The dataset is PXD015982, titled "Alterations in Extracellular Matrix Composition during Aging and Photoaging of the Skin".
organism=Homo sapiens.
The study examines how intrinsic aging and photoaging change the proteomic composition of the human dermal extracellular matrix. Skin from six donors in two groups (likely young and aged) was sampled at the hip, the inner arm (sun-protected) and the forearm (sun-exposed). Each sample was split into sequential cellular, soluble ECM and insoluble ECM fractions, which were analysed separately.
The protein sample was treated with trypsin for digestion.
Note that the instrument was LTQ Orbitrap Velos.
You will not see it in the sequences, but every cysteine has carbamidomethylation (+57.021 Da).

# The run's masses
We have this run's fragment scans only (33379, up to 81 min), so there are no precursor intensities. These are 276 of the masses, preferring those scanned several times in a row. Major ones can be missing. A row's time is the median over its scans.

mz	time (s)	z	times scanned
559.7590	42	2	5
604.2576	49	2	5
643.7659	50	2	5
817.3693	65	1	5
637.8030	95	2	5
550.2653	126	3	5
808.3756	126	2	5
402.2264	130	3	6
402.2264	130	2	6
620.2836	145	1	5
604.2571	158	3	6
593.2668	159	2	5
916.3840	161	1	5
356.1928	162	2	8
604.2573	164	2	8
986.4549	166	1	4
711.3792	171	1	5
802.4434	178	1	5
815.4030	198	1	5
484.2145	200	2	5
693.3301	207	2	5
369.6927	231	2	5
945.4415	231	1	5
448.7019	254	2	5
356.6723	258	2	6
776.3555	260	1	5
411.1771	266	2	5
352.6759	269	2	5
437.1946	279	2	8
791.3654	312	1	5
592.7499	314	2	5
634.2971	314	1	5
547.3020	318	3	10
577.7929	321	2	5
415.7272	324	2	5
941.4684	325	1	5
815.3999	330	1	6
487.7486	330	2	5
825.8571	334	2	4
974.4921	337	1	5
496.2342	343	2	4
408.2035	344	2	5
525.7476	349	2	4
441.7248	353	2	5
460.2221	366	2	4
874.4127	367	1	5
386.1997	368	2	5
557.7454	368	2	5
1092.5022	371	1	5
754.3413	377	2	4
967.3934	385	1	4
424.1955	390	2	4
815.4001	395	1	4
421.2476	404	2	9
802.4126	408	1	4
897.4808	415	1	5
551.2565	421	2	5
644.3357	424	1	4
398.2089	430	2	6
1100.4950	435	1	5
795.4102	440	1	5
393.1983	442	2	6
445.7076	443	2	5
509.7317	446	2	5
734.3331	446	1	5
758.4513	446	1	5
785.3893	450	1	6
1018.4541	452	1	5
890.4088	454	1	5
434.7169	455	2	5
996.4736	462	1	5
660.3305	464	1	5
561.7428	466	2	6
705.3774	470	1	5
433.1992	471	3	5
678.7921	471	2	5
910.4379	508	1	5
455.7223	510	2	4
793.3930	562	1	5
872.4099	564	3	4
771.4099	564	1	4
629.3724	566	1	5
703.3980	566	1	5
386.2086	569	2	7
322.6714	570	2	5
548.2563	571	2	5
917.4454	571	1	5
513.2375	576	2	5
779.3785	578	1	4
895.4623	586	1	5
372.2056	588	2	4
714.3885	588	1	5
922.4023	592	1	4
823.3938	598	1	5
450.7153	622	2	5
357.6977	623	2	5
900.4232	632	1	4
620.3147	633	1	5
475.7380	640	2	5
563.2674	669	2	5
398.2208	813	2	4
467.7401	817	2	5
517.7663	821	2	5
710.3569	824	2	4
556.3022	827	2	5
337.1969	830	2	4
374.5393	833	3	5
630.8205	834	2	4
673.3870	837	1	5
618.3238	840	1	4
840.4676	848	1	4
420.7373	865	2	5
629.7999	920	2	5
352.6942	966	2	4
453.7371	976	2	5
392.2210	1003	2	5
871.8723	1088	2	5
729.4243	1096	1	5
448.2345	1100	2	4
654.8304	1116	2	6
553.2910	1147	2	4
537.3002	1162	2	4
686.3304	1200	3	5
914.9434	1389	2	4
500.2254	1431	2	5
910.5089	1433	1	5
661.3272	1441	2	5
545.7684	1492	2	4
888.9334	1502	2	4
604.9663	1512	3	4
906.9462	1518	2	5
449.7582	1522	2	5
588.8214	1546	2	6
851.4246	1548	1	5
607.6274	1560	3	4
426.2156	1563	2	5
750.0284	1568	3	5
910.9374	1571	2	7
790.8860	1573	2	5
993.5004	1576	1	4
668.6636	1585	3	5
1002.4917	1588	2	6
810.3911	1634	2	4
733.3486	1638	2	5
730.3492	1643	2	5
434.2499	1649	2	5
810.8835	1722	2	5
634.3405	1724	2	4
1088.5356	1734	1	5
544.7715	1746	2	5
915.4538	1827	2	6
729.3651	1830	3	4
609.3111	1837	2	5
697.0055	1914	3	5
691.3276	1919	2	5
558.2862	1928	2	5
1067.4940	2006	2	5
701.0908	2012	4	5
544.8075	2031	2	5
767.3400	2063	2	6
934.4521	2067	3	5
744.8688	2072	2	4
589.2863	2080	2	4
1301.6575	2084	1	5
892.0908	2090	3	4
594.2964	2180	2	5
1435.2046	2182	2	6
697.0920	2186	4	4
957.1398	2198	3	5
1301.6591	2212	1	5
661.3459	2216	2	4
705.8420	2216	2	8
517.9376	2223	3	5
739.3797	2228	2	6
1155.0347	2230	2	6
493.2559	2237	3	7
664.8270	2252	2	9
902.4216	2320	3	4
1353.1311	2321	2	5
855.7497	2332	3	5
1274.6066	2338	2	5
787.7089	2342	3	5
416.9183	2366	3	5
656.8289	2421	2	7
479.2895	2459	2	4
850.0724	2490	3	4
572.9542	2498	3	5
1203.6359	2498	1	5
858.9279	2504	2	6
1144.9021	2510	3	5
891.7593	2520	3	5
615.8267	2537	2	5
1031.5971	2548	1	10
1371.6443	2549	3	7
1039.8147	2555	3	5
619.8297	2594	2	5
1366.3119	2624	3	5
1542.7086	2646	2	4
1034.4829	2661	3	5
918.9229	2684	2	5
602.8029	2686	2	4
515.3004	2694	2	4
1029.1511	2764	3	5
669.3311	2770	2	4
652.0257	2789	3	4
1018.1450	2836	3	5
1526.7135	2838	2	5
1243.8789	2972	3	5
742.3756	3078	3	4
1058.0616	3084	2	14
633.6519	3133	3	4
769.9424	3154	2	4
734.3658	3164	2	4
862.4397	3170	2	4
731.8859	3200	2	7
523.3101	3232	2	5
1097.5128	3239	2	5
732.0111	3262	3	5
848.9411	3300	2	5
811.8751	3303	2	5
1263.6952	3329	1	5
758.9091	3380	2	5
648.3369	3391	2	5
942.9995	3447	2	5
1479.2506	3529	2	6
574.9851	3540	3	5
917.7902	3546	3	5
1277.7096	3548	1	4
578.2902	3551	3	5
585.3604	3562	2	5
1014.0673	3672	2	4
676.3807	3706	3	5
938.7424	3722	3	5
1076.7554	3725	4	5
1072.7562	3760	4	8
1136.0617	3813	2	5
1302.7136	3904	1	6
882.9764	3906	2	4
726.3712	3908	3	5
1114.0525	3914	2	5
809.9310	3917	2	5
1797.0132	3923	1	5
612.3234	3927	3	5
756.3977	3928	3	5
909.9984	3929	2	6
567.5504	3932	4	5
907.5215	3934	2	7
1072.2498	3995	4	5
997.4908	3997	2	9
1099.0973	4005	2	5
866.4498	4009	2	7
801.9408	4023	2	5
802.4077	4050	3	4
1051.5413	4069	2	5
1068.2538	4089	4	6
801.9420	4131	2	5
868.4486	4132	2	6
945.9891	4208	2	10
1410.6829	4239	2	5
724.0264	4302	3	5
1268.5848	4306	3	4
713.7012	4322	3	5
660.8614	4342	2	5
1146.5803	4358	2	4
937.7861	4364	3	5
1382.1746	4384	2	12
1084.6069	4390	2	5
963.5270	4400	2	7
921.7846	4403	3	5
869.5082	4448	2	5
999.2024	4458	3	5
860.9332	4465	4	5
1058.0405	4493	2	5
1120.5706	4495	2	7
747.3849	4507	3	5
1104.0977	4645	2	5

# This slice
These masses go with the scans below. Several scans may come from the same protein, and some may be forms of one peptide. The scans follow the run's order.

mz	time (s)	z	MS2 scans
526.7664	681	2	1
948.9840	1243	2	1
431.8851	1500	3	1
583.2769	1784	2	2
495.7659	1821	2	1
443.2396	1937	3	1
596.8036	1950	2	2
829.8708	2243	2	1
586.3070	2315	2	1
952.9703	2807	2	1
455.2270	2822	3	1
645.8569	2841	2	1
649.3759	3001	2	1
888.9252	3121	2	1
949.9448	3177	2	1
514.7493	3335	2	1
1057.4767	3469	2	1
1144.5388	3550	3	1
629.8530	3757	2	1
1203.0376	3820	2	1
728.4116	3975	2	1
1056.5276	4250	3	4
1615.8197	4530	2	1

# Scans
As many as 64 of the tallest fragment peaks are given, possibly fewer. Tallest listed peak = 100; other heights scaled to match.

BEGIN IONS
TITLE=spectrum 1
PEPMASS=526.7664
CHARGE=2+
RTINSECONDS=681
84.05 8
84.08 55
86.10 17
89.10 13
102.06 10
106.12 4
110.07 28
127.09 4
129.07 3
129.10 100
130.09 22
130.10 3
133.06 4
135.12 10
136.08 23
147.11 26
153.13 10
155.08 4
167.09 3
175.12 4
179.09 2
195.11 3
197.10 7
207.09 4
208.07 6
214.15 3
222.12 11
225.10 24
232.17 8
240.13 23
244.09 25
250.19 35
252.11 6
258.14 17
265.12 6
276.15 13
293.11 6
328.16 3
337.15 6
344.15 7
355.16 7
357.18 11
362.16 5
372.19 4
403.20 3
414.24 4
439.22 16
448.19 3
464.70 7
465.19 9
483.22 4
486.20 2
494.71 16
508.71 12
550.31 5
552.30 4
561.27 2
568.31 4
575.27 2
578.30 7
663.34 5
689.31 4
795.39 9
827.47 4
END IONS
Fragment annotation: y1 at 147.11, y2 at 276.15, y3 at 439.22, y4 at 552.30, y6 at 795.39, b2 at 258.14, y1-H2O at 129.10, y1-NH3 at 130.09, y5-NH3 at 663.34, b2-H2O at 240.13, b3-H2O at 355.16, b4-H2O at 483.22, a1 at 102.06, internal DQI at 357.18, internal KDQ at 372.19, imm. E-H2O at 84.05, imm. K-NH3 at 84.08, imm. L/I at 86.10, imm. Y at 136.08
Likeliest peptide: EKDQIYEK [98%]

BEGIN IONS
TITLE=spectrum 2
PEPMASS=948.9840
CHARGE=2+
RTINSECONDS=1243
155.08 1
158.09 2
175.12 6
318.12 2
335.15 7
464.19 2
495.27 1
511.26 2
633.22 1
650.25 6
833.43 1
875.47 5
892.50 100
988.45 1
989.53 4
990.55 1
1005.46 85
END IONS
Fragment annotation: nothing assigned
Likeliest peptide: no peptide assigned

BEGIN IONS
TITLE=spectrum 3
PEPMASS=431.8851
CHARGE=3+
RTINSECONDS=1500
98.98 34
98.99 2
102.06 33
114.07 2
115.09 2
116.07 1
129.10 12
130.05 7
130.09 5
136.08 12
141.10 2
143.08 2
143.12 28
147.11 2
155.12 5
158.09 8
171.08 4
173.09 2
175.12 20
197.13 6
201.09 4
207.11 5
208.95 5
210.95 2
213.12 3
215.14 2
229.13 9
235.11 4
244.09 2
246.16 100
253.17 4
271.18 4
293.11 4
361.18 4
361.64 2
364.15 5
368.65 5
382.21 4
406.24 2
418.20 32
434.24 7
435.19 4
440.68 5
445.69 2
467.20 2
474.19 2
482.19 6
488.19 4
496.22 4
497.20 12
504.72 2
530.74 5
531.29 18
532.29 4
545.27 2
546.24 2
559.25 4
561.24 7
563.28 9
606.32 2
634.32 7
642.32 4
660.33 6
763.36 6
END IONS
Fragment annotation: y1 at 175.12, y2 at 246.16, y3 at 361.18, y4 at 418.20, y5 at 531.29, y6 at 660.33, b3 at 271.18, b4 at 434.24, b5 at 563.28, b6 at 634.32, b7 at 763.36, y1-NH3 at 158.09, y2-NH3 at 229.13, y6-H2O at 642.32, b3-H2O at 253.17, b5-H2O at 545.27, a4 at 406.24, internal AA-CO at 115.09, internal AA at 143.08, internal EA-CO at 173.09, internal EA at 201.09, internal AY-CO at 207.11, internal AY at 235.11, internal GDA at 244.09, internal YE at 293.11, internal AYE at 364.15, internal AAYE at 435.19, imm. E at 102.06, imm. Y at 136.08
Likeliest peptide: KAAYEAELGDAR [99%]

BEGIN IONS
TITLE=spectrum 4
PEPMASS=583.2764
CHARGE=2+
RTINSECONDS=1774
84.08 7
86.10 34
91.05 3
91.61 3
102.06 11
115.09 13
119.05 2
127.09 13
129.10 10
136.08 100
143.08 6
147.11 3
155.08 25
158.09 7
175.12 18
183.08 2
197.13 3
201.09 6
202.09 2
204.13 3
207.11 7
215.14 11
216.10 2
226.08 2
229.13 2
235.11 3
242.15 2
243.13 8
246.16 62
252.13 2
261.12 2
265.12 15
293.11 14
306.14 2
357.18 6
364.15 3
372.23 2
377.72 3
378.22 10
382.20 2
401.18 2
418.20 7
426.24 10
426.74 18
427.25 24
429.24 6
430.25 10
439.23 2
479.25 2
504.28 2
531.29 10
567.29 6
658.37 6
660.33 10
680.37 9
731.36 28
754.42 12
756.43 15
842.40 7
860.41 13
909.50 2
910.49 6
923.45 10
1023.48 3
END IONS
Relative to scan 3, the neutral mass is about 128.10 Da lighter. The peaks in common include scan 3's y1, y2, y4, y5 and y6. Shifted by that mass: that scan's b3 to 143.08 (b2 here), b4 to 306.14 (b3 here).
Fragment annotation: y1 at 175.12, y2 at 246.16, y4 at 418.20, y5 at 531.29, y6 at 660.33, y7 at 731.36, y8 at 860.41, y9 at 1023.48, b2 at 143.08, b3 at 306.14, y1-NH3 at 158.09, y2-NH3 at 229.13, y4-NH3 at 401.18, y7-H2O^2+ at 357.18, y8-H2O at 842.40, a2 at 115.09, internal EA-H2O at 183.08, internal EA at 201.09, internal AY-CO at 207.11, internal EL-CO at 215.14, internal AY at 235.11, internal EL at 243.13, internal YE-CO at 265.12, internal YE at 293.11, internal AYE at 364.15, imm. L/I at 86.10, imm. E at 102.06, imm. Y at 136.08
Likeliest peptide: AAYEAELGDAR [99%]

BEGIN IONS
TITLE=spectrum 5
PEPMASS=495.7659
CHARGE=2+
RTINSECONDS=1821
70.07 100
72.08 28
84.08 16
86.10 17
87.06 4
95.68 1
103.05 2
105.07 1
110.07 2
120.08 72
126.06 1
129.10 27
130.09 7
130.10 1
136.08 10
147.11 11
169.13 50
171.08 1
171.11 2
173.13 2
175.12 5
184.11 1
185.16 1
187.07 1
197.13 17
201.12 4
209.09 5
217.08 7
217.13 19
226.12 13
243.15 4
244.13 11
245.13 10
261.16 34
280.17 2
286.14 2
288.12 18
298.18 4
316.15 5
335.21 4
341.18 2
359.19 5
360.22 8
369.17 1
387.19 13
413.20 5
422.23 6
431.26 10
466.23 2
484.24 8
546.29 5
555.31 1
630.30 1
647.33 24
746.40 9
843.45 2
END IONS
Fragment annotation: y1 at 147.11, y2 at 261.16, y3 at 360.22, y4 at 431.26, y5 at 546.29, y6 at 647.33, y7 at 746.40, y8 at 843.45, y8^2+ at 422.23, b2 at 245.13, y1-H2O at 129.10, y1-NH3 at 130.09, y2-H2O at 243.15, y2-NH3 at 244.13, y6-NH3 at 630.30, a2 at 217.13, internal PV-CO at 169.13, internal AV at 171.11, internal VT-CO at 173.13, internal DA at 187.07, internal PV at 197.13, internal VT at 201.12, internal TD at 217.08, internal PVT-H2O at 280.17, internal DAV at 286.14, internal TDA at 288.12, internal PVT at 298.18, internal VTD at 316.15, internal VTDA at 387.19, internal PVTD at 413.20, internal PVTDA at 484.24, imm. P at 70.07, imm. V at 72.08, imm. K-NH3 at 84.08, imm. N at 87.06, imm. F at 120.08
Likeliest peptide: FPVTDAVNK [99%]

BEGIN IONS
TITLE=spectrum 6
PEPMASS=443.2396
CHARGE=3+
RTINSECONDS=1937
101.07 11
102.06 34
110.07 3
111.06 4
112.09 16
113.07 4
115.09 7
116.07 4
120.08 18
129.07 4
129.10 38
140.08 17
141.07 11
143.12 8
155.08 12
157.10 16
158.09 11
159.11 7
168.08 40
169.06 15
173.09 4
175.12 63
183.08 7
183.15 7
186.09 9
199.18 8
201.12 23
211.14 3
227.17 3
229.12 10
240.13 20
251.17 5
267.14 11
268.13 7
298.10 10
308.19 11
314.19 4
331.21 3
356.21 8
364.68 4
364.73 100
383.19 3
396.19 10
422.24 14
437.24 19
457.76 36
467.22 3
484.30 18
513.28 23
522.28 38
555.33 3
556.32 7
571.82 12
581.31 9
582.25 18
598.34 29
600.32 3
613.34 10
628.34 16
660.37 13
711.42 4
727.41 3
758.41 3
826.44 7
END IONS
Fragment annotation: y1 at 175.12, y4^2+ at 251.17, y5^2+ at 308.19, y6^2+ at 364.73, y7^2+ at 422.24, y8^2+ at 457.76, y9^2+ at 522.28, y10^2+ at 571.82, y11^2+ at 600.32, b2 at 186.09, y2-NH3 at 314.19, y4-NH3 at 484.30, y5-NH3 at 598.34, y6-NH3 at 711.42, y6-NH3^2+ at 356.21, y9-H2O^2+ at 513.28, b2-H2O at 168.08, b2-NH3 at 169.06, b3-H2O at 267.14, b3-NH3 at 268.13, b4-H2O at 396.19, b6-H2O at 582.25, a1 at 101.07, a2 at 158.09, precursor-H2O^3+ at 437.24, internal GV-CO at 129.10, internal GV at 157.10, internal VE-CO at 201.12, internal VE at 229.12, imm. E at 102.06, imm. R-NH3 at 112.09
Likeliest peptide: QGVEADINGLRR [99%]

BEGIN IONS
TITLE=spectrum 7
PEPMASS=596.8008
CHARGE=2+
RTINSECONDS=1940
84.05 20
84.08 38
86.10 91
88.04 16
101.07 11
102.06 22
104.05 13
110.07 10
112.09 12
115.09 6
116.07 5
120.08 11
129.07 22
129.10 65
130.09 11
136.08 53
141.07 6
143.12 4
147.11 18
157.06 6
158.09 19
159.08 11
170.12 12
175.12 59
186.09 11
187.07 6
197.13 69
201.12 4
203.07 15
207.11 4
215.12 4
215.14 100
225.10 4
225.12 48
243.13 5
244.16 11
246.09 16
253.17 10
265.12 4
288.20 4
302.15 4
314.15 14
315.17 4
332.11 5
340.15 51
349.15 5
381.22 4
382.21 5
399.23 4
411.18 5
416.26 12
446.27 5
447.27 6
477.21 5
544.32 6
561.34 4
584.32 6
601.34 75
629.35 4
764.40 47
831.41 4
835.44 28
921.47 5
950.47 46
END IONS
Fragment annotation: y1 at 175.12, y2 at 288.20, y3 at 416.26, y4 at 544.32, y5 at 601.34, y6 at 764.40, y7 at 835.44, y8 at 950.47, b2 at 243.13, y1-NH3 at 158.09, y3-NH3 at 399.23, y5-NH3 at 584.32, b2-H2O at 225.12, b3-H2O at 340.15, a1 at 102.06, a2 at 215.14, internal DA-CO at 159.08, internal GQ at 186.09, internal DA at 187.07, internal GQQ at 314.15, internal YGQ at 349.15, internal YGQQ at 477.21, imm. E-H2O at 84.05, imm. L/I at 86.10, imm. D at 88.04, imm. Q at 101.07, imm. R-NH3 at 112.09, imm. Y at 136.08
Likeliest peptide: EIDAYGQQLR [99%]

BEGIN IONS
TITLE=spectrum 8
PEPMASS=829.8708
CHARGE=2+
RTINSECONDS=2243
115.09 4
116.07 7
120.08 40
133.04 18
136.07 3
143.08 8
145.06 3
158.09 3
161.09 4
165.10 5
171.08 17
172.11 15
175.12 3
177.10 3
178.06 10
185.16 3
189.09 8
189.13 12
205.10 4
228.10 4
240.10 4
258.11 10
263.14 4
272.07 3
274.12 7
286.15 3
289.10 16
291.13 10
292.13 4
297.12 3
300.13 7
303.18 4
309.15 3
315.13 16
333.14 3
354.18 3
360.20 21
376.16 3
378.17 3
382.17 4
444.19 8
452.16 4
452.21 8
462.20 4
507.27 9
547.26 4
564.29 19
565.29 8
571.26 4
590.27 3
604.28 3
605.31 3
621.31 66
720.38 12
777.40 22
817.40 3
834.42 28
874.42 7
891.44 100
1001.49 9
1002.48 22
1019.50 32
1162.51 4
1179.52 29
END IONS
Fragment annotation: y1 at 189.13, y3 at 303.18, y4 at 360.20, y5 at 507.27, y6 at 564.29, y7 at 621.31, y8 at 720.38, y9 at 777.40, y10 at 834.42, y11 at 891.44, y12 at 1019.50, y13 at 1179.52, y13^2+ at 590.27, b2 at 189.09, b4 at 333.14, y1-NH3 at 172.11, y3-NH3 at 286.15, y6-NH3 at 547.26, y7-NH3 at 604.28, y10-NH3 at 817.40, y11-NH3 at 874.42, y12-NH3 at 1002.48, y13-NH3 at 1162.51, b2-H2O at 171.08, b3-H2O at 258.11, b4-H2O at 315.13, b5-H2O at 462.20, a2 at 161.09, internal SG at 145.06, internal GF-CO at 177.10, internal GF at 205.10, internal SGF-H2O at 274.12, internal CQ at 289.10, internal SGF at 292.13, internal QGGG at 300.13, internal SGFC at 452.16, imm. F at 120.08, imm. C(cam) at 133.04
Likeliest peptide: STSGFCQGGGVGGFGGGR(+14.02) [85%]; or other [15%]

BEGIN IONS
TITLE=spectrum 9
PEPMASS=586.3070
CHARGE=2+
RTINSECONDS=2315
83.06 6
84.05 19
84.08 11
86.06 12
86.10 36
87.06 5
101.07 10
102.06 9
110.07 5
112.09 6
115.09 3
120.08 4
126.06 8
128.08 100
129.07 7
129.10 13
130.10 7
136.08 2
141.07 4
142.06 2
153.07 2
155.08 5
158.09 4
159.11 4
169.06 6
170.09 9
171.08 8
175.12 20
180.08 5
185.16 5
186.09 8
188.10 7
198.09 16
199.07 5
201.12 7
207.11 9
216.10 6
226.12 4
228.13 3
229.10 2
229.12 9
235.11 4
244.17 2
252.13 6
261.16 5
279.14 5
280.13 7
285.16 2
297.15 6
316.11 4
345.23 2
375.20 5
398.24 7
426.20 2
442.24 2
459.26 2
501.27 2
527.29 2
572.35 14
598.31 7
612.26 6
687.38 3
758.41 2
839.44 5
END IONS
Fragment annotation: y1 at 175.12, y3 at 345.23, y4 at 459.26, y5 at 572.35, y6 at 687.38, y7 at 758.41, b2 at 186.09, b3 at 285.16, y4-NH3 at 442.24, b2-NH3 at 169.06, a1 at 101.07, a2 at 158.09, internal EAD at 316.11, internal INGL at 398.24, imm. E-H2O at 84.05, imm. L/I at 86.10, imm. N at 87.06, imm. E at 102.06, imm. R-NH3 at 112.09
Likeliest peptide: QGVEADINGLR [99%]

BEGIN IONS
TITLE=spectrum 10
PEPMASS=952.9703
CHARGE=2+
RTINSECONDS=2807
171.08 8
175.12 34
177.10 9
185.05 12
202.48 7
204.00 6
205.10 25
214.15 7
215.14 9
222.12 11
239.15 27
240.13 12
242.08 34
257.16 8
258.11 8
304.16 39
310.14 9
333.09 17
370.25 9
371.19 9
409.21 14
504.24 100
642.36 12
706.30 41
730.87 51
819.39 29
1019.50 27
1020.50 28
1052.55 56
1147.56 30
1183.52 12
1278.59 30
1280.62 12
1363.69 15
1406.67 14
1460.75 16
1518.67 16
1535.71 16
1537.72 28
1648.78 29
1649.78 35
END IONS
Fragment annotation: y1 at 175.12, y2 at 304.16, y4 at 504.24, y6 at 706.30, y7 at 819.39, y9 at 1019.50, y10 at 1147.56, y11 at 1278.59, y12 at 1406.67, y13 at 1535.71, y14 at 1648.78, b2 at 257.16, b3 at 370.25, y13-NH3 at 1518.67, b2-H2O at 239.15, b2-NH3 at 240.13, internal EQ at 258.11, internal QIE at 371.19, y9 13C at 1020.50, y14 13C at 1649.78
Likeliest peptide: KQIEQMQSLISDAEER [99%]

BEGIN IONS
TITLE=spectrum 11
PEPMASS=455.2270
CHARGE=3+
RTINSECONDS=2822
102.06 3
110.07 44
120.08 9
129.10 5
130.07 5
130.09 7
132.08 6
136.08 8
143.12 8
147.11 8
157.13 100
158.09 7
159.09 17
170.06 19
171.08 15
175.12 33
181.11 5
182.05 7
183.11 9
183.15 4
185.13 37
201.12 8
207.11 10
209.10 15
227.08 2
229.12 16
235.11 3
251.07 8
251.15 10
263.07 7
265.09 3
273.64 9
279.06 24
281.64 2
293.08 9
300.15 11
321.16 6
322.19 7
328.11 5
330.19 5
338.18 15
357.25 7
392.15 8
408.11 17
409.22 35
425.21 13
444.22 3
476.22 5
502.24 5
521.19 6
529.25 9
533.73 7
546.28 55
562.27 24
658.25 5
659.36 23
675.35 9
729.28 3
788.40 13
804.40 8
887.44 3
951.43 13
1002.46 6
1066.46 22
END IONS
Fragment annotation: nothing assigned
Likeliest peptide: unknown

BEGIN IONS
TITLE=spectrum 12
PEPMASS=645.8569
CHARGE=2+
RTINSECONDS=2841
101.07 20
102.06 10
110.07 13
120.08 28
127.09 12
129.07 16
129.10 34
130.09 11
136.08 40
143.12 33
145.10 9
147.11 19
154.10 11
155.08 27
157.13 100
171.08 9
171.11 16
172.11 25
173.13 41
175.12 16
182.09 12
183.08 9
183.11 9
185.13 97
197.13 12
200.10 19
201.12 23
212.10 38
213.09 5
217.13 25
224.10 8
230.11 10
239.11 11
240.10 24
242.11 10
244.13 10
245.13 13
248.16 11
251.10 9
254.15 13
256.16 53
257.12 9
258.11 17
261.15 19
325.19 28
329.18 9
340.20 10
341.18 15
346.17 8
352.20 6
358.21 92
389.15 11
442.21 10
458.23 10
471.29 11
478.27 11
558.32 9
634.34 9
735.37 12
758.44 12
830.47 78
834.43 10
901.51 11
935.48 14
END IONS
Fragment annotation: y1 at 147.11, y2 at 261.15, y3 at 358.21, y4 at 471.29, y5 at 558.32, y7 at 758.44, b2 at 200.10, b3 at 257.12, y1-H2O at 129.10, y1-NH3 at 130.09, y2-NH3 at 244.13, y3-H2O at 340.20, y3-NH3 at 341.18, b2-H2O at 182.09, b2-NH3 at 183.08, b3-H2O at 239.11, b3-NH3 at 240.10, b4-H2O at 352.20, a1 at 101.07, a2 at 172.11, internal LPN at 325.19, imm. Y at 136.08
Likeliest peptide: QAGLYSISLPNK [99%]
Likely also present: AIAVTVQEMVTK/2 at m/z 645.36, with b2 at 185.13, y2 at 248.16, b3 at 256.16, y4 at 478.27, y6 at 735.37, y7 at 834.43

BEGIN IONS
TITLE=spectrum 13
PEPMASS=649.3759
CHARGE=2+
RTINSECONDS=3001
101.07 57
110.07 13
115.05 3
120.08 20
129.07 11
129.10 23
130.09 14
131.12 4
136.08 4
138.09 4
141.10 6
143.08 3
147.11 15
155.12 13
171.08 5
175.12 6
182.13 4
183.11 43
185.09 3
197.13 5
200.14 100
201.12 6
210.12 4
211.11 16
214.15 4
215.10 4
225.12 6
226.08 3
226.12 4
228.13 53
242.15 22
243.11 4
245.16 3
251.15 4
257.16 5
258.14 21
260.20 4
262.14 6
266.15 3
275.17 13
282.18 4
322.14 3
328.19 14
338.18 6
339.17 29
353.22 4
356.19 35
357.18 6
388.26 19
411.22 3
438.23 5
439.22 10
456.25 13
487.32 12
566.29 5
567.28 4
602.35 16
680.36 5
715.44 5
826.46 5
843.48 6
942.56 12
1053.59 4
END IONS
Fragment annotation: y1 at 147.11, y2 at 275.17, y3 at 388.26, y4 at 487.32, y5 at 602.35, y6 at 715.44, y7 at 843.48, y8 at 942.56, b2 at 228.13, b3 at 356.19, y1-H2O at 129.10, y1-NH3 at 130.09, y2-H2O at 257.16, y2-NH3 at 258.14, y9-NH3 at 1053.59, b2-H2O at 210.12, b2-NH3 at 211.11, b3-H2O at 338.18, b3-NH3 at 339.17, b4-NH3 at 438.23, b5-NH3 at 566.29, a2 at 200.14, internal LQ-CO at 214.15, internal DV at 215.10, internal LQ at 242.15, internal IDV at 328.19, internal QID at 357.18, internal VQID at 456.25, imm. Q at 101.07
Likeliest peptide: NLQVQIDVLQK [99%]

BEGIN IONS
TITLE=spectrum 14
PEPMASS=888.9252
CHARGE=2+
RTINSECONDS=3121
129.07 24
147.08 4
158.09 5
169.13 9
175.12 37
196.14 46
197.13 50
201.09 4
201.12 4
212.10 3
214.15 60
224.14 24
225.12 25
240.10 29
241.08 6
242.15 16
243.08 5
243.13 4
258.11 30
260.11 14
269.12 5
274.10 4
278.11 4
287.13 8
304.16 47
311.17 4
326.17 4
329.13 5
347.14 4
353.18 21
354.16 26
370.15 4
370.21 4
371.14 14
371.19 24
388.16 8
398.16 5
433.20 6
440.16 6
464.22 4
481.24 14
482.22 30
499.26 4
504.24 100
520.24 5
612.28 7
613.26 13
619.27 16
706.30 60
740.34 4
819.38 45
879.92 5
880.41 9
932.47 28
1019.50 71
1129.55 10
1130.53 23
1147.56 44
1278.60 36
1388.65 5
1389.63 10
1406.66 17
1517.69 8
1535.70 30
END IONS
Against scan 10, this peptide measures about 128.09 Da lighter. The peaks in common include that scan's y4, y6, y7, y9, y10, y11, y12 and y13. Moved by the same mass: that scan's b3 to 242.15 (b2 here).
Fragment annotation: y1 at 175.12, y2 at 304.16, y3 at 433.20, y4 at 504.24, y5 at 619.27, y6 at 706.30, y7 at 819.38, y8 at 932.47, y9 at 1019.50, y10 at 1147.56, y11 at 1278.60, y12 at 1406.66, y13 at 1535.70, b2 at 242.15, b3 at 371.19, b4 at 499.26, y1-NH3 at 158.09, y2-NH3 at 287.13, y10-H2O at 1129.55, y10-NH3 at 1130.53, y12-H2O at 1388.65, y12-NH3 at 1389.63, y13-H2O at 1517.69, b2-H2O at 224.14, b2-NH3 at 225.12, b3-H2O at 353.18, b3-NH3 at 354.16, b4-H2O at 481.24, b4-NH3 at 482.22, b5-H2O at 612.28, b5-NH3 at 613.26, b6-H2O at 740.34, a2 at 214.15, precursor-H2O^2+ at 879.92, precursor-NH3^2+ at 880.41, internal AE at 201.09, internal SL at 201.12, internal EQ-H2O at 240.10, internal IE at 243.13, internal EQ at 258.11, internal QM at 260.11, internal SDA at 274.10, internal MQS-H2O at 329.13, internal MQS at 347.14, internal QMQ at 388.16
Likeliest peptide: QIEQMQSLISDAEER [99%]

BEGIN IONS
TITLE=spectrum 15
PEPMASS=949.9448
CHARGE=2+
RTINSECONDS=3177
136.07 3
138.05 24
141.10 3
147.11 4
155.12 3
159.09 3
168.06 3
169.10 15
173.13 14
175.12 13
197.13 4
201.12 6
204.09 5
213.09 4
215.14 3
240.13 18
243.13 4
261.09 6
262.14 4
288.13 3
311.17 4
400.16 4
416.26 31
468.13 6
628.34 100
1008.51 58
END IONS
Fragment annotation: y1 at 175.12, y4 at 416.26, y6 at 628.34, y10 at 1008.51, b2 at 169.10, b3 at 240.13, b4 at 311.17, a2 at 141.10, internal PD at 213.09, internal PAAC at 400.16, internal CFC at 468.13
Likeliest peptide: APAACFCIPAPDPDAVAR [90%]

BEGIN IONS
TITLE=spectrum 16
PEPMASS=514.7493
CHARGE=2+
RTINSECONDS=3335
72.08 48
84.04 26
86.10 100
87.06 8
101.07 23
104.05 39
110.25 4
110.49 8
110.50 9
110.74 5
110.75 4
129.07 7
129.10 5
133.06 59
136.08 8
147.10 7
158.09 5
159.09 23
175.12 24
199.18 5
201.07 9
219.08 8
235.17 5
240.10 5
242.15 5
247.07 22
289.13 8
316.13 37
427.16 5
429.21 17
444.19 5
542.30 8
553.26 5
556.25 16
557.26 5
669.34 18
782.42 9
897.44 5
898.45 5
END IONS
Fragment annotation: y1 at 175.12, y4 at 556.25, y5 at 669.34, y6 at 782.42, y7 at 897.44, b2 at 247.07, y1-NH3 at 158.09, y2-NH3 at 289.13, a2 at 219.08, imm. L/I at 86.10, imm. M at 104.05, imm. Y at 136.08
Likeliest peptide: MDILSYMR [99%]

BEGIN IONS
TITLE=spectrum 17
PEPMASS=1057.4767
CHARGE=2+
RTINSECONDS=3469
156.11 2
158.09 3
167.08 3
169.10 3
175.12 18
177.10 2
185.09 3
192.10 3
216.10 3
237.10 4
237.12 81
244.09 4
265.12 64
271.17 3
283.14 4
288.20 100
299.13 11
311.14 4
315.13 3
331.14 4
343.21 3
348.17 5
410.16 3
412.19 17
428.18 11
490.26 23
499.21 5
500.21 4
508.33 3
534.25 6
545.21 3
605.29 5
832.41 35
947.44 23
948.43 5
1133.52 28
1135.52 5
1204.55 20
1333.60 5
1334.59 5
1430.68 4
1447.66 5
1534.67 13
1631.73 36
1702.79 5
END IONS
Fragment annotation: y1 at 175.12, y2 at 288.20, y4 at 490.26, y5 at 605.29, y7 at 832.41, y8 at 947.44, y9 at 1133.52, y10 at 1204.55, y11 at 1333.60, y12 at 1447.66, y13 at 1534.67, y14 at 1631.73, y15 at 1702.79, b2 at 265.12, b3 at 412.19, y1-NH3 at 158.09, y2-NH3 at 271.17, a2 at 237.12, internal PS-H2O at 167.08, internal AP at 169.10, internal PS at 185.09, internal NE-CO at 216.10, internal NE at 244.09, internal YF-CO at 283.14, internal PSN at 299.13, internal YF at 311.14, internal NEA at 315.13, internal PSNE at 428.18, internal PSNEA at 499.21
Likeliest peptide: TYFAPSNEAWDNLDSDIR [99%]

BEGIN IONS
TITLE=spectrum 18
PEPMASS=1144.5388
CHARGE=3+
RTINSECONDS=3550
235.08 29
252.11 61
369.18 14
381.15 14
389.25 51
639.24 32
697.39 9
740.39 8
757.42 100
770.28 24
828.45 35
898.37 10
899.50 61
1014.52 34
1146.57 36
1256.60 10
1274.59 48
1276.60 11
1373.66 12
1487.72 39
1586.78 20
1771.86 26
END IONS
Fragment annotation: y3 at 389.25, y7 at 757.42, y8 at 828.45, y9 at 899.50, y10 at 1014.52, y12 at 1274.59, y13 at 1373.66, y14 at 1487.72, y15 at 1586.78, y17 at 1771.86, b2 at 252.11, b3 at 381.15, b5 at 639.24, b6 at 770.28, b7 at 898.37, y7-NH3 at 740.39, y12-H2O at 1256.60, b2-NH3 at 235.08, internal PGVD at 369.18
Likeliest peptide: NHEEEMKEFSSQLAGQVNVEMDAAPGVDLTR [90%]

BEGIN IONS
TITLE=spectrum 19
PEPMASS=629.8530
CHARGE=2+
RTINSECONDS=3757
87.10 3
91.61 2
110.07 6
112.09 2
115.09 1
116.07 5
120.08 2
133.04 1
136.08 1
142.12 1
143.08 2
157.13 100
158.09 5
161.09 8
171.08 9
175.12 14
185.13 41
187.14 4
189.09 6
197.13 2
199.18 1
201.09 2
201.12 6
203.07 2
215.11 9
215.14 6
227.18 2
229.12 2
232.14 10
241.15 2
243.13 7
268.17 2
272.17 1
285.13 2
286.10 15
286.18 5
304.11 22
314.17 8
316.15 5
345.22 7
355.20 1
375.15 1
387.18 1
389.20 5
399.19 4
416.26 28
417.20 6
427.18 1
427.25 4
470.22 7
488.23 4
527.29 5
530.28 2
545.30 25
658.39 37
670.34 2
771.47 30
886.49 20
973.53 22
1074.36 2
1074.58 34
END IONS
Fragment annotation: y1 at 175.12, y2 at 232.14, y3 at 345.22, y4 at 416.26, y5 at 545.30, y6 at 658.39, y7 at 771.47, y8 at 886.49, y9 at 973.53, y10 at 1074.58, b2 at 185.13, b3 at 286.18, b5 at 488.23, y1-NH3 at 158.09, y2-NH3 at 215.11, y5-H2O at 527.29, b3-H2O at 268.17, b4-H2O at 355.20, b5-H2O at 470.22, a2 at 157.13, internal TS-CO at 161.09, internal TS-H2O at 171.08, internal IT-CO at 187.14, internal TS at 189.09, internal IT-H2O at 197.13, internal IL-CO at 199.18, internal EA at 201.09, internal DI-CO at 201.12, internal SD at 203.07, internal IT at 215.14, internal IL at 227.18, internal DI at 229.12, internal LE at 243.13, internal TSD-H2O at 286.10, internal TSD at 304.11, internal LEA at 314.17, internal SDI at 316.15, internal ITSD at 417.20, internal ILEA at 427.25, imm. R-NH3 at 112.09
Likeliest peptide: AITSDILEALGR [99%]

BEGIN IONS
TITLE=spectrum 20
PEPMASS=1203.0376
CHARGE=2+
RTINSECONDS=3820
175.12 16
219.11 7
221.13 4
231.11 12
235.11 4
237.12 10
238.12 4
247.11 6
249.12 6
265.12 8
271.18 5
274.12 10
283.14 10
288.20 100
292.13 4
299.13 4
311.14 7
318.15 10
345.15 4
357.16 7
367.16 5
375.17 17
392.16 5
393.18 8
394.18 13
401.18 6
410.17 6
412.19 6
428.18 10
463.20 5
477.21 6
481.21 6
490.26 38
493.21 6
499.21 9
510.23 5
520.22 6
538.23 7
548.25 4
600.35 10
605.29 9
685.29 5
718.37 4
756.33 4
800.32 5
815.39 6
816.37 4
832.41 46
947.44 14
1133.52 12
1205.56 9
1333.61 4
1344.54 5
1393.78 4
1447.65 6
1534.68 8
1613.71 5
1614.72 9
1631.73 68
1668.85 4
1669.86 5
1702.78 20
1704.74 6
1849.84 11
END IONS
Compared with scan 17, this peptide measures about 291.12 Da heavier. The peaks in common include that scan's y7, y8, y9, y11, y12, y13, y14 and y15.
Fragment annotation: y1 at 175.12, y2 at 288.20, y4 at 490.26, y5 at 605.29, y6 at 718.37, y7 at 832.41, y8 at 947.44, y9 at 1133.52, y11 at 1333.61, y12 at 1447.65, y13 at 1534.68, y14 at 1631.73, y14^2+ at 816.37, y15 at 1702.78, y16 at 1849.84, b3 at 292.13, b4 at 393.18, y2-NH3 at 271.18, y7-NH3 at 815.39, y14-H2O at 1613.71, y14-NH3 at 1614.72, b3-H2O at 274.12, b4-H2O at 375.17, b5-H2O at 538.23, b6-H2O at 685.29, b7-H2O at 756.33, internal FA at 219.11, internal FT-CO at 221.13, internal FT-H2O at 231.11, internal SF at 235.11, internal TY-CO at 237.12, internal TY-H2O at 247.11, internal FT at 249.12, internal TY at 265.12, internal YF-CO at 283.14, internal PSN at 299.13, internal YF at 311.14, internal FTY-H2O at 394.18, internal FTY at 412.19, internal PSNE at 428.18, internal SFTY at 499.21
Likeliest peptide: GSFTYFAPSNEAWDNLDSDIR [99%]

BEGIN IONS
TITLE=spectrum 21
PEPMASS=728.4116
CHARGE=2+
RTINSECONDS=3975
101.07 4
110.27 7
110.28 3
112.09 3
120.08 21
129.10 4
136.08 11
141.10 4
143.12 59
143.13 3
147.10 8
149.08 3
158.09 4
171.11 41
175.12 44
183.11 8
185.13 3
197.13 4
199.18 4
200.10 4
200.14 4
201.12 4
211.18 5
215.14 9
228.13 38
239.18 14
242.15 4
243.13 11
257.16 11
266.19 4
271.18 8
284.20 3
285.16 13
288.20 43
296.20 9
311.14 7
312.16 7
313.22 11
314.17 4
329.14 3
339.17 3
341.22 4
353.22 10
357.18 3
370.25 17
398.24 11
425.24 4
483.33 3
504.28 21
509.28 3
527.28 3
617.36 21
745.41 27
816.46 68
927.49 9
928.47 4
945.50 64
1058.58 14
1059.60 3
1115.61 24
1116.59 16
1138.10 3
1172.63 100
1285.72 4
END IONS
Fragment annotation: y1 at 175.12, y2 at 288.20, y4 at 504.28, y5 at 617.36, y6 at 745.41, y7 at 816.46, y8 at 945.50, y9 at 1058.58, y10 at 1115.61, y11 at 1172.63, y12 at 1285.72, b2 at 171.11, b3 at 284.20, b4 at 341.22, b5 at 398.24, y1-NH3 at 158.09, y2-NH3 at 271.18, y8-H2O at 927.49, y8-NH3 at 928.47, b3-H2O at 266.19, a2 at 143.12, a4 at 313.22, a5 at 370.25, internal LS-H2O at 183.11, internal AQ at 200.10, internal LS at 201.12, internal LE-CO at 215.14, internal IGG at 228.13, internal QL at 242.15, internal LE at 243.13, internal EAQ-H2O at 311.14, internal LEA at 314.17, internal EAQ at 329.14, internal GGLE at 357.18, imm. Q at 101.07, imm. R-NH3 at 112.09
Likeliest peptide: GLIGGLEAQLSELR [99%]

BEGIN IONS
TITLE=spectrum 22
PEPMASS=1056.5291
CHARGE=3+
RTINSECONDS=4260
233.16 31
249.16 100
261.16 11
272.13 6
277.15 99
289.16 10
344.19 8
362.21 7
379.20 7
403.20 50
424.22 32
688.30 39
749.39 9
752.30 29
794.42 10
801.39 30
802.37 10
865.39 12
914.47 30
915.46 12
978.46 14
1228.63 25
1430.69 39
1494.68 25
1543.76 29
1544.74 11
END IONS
Fragment annotation: y2 at 289.16, y3 at 403.20, y6 at 752.30, y7 at 865.39, y8 at 978.46, y13 at 1494.68, y24^3+ at 915.46, b2 at 277.15, b3 at 424.22, y2-NH3 at 272.13, y6-CH4SO at 688.30, y8-CH4SO at 914.47, y11-CH4SO at 1228.63, y13-CH4SO at 1430.69, y14-CH4SO at 1543.76, a2 at 249.16, internal LF-CO at 233.16, internal LF at 261.16, internal FLT-H2O at 344.19, internal FLT at 362.21
Likeliest peptide: YLFLTELSQVQTHISDTNVILSM(+15.99)DNNR [90%]

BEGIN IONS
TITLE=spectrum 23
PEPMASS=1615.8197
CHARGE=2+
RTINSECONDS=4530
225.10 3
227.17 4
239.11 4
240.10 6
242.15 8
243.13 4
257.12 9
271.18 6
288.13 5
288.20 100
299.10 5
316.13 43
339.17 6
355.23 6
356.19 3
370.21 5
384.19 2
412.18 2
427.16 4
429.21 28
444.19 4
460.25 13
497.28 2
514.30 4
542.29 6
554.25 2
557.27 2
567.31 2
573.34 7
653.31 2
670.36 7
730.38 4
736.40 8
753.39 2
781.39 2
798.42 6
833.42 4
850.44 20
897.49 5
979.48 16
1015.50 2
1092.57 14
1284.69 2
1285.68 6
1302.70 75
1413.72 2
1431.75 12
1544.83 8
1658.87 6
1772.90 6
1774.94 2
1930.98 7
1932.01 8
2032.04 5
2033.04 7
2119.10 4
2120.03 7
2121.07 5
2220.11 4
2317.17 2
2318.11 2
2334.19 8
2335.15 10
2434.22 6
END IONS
Fragment annotation: y2 at 288.20, y4 at 460.25, y5 at 573.34, y6 at 736.40, y7 at 850.44, y8 at 979.48, y9 at 1092.57, y11 at 1302.70, y12 at 1431.75, y13 at 1544.83, y14 at 1658.87, y15 at 1772.90, y17 at 1930.98, y18 at 2032.04, y19 at 2119.10, y20 at 2220.11, y21 at 2334.19, b2 at 316.13, b3 at 429.21, b4 at 542.29, b5 at 670.36, b6 at 798.42, b7 at 897.49, y2-NH3 at 271.18, y7-NH3 at 833.42, y11-H2O at 1284.69, y11-NH3 at 1285.68, y12-H2O at 1413.72, y21-NH3 at 2317.17, b6-NH3 at 781.39, b19-H2O at 2121.07, a2 at 288.13, a4 at 514.30, internal LL at 227.17, internal LQ at 242.15, internal EL at 243.13, internal QQ at 257.12, internal LLQ at 355.23, internal LQQ at 370.21, internal PLLEN at 567.31, internal PLLENY at 730.38, y18 13C at 2033.04
Likeliest peptide: WELLQQVNTSTGTNNLEPLLENYIGDLR [99%]

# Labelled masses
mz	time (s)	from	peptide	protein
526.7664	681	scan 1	EKDQIYEK	EVPL
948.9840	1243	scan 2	no label	-
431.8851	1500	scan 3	KAAYEAELGDAR	LMNA
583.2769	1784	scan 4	AAYEAELGDAR	LMNA
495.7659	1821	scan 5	FPVTDAVNK	PLEC
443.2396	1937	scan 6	QGVEADINGLRR	KRT15 (or a close relative)
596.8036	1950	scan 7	EIDAYGQQLR	EVPL
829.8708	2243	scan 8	STSGFCQGGGVGGFGGGR(+14.02)	KRT77 (or a close relative)
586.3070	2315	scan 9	QGVEADINGLR	KRT15 (or a close relative)
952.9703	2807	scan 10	KQIEQMQSLISDAEER	KRT77 (or a close relative)
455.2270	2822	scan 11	no label	-
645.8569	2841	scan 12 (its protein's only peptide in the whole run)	QAGLYSISLPNK	HACD2 (rests on one peptide)
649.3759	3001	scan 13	NLQVQIDVLQK	EVPL
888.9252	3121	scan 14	QIEQMQSLISDAEER	KRT77 (or a close relative)
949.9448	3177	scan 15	APAACFCIPAPDPDAVAR	EVPL
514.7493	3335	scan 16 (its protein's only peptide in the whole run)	MDILSYMR	GPX3 (rests on one peptide)
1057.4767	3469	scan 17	TYFAPSNEAWDNLDSDIR	POSTN
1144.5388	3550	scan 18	NHEEEMKEFSSQLAGQVNVEMDAAPGVDLTR	KRT15 (or a close relative)
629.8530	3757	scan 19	AITSDILEALGR	POSTN
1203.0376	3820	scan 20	GSFTYFAPSNEAWDNLDSDIR	POSTN
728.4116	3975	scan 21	GLIGGLEAQLSELR	KRT15 (or a close relative)
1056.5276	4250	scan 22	YLFLTELSQVQTHISDTNVILSM(+15.99)DNNR	KRT77 (or a close relative)
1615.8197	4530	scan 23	WELLQQVNTSTGTNNLEPLLENYIGDLR	KRT77 (or a close relative)

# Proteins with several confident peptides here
- Scans 1, 7, 13 and 15: 4 peptides of Envoplakin (EVPL, Q92817). These scans cover residues 188-197, 460-477, 1501-1511 and 1648-1655 of its 2033 residues.
- Scans 3 and 4: 2 peptides of Prelamin-A/C (LMNA, P02545). These scans cover residues 78-89 of its 664 residues.
- Scans 6, 9, 18 and 21: 4 peptides of Keratin, type I cytoskeletal 15 (KRT15, P19012). These scans cover residues 203-214, 243-273 and 366-379 of its 456 residues. 2 of the peptides could also come from a close relative.
- Scans 8, 10, 14, 22 and 23: 5 peptides of Keratin, type II cytoskeletal 1b (KRT77, Q7Z794). These scans cover residues 78-95, 196-223, 301-327 and 401-416 of its 578 residues.
- Scans 17, 19 and 20: 3 peptides of Periostin (POSTN, Q15063). These scans cover residues 130-150 and 254-265 of its 836 residues.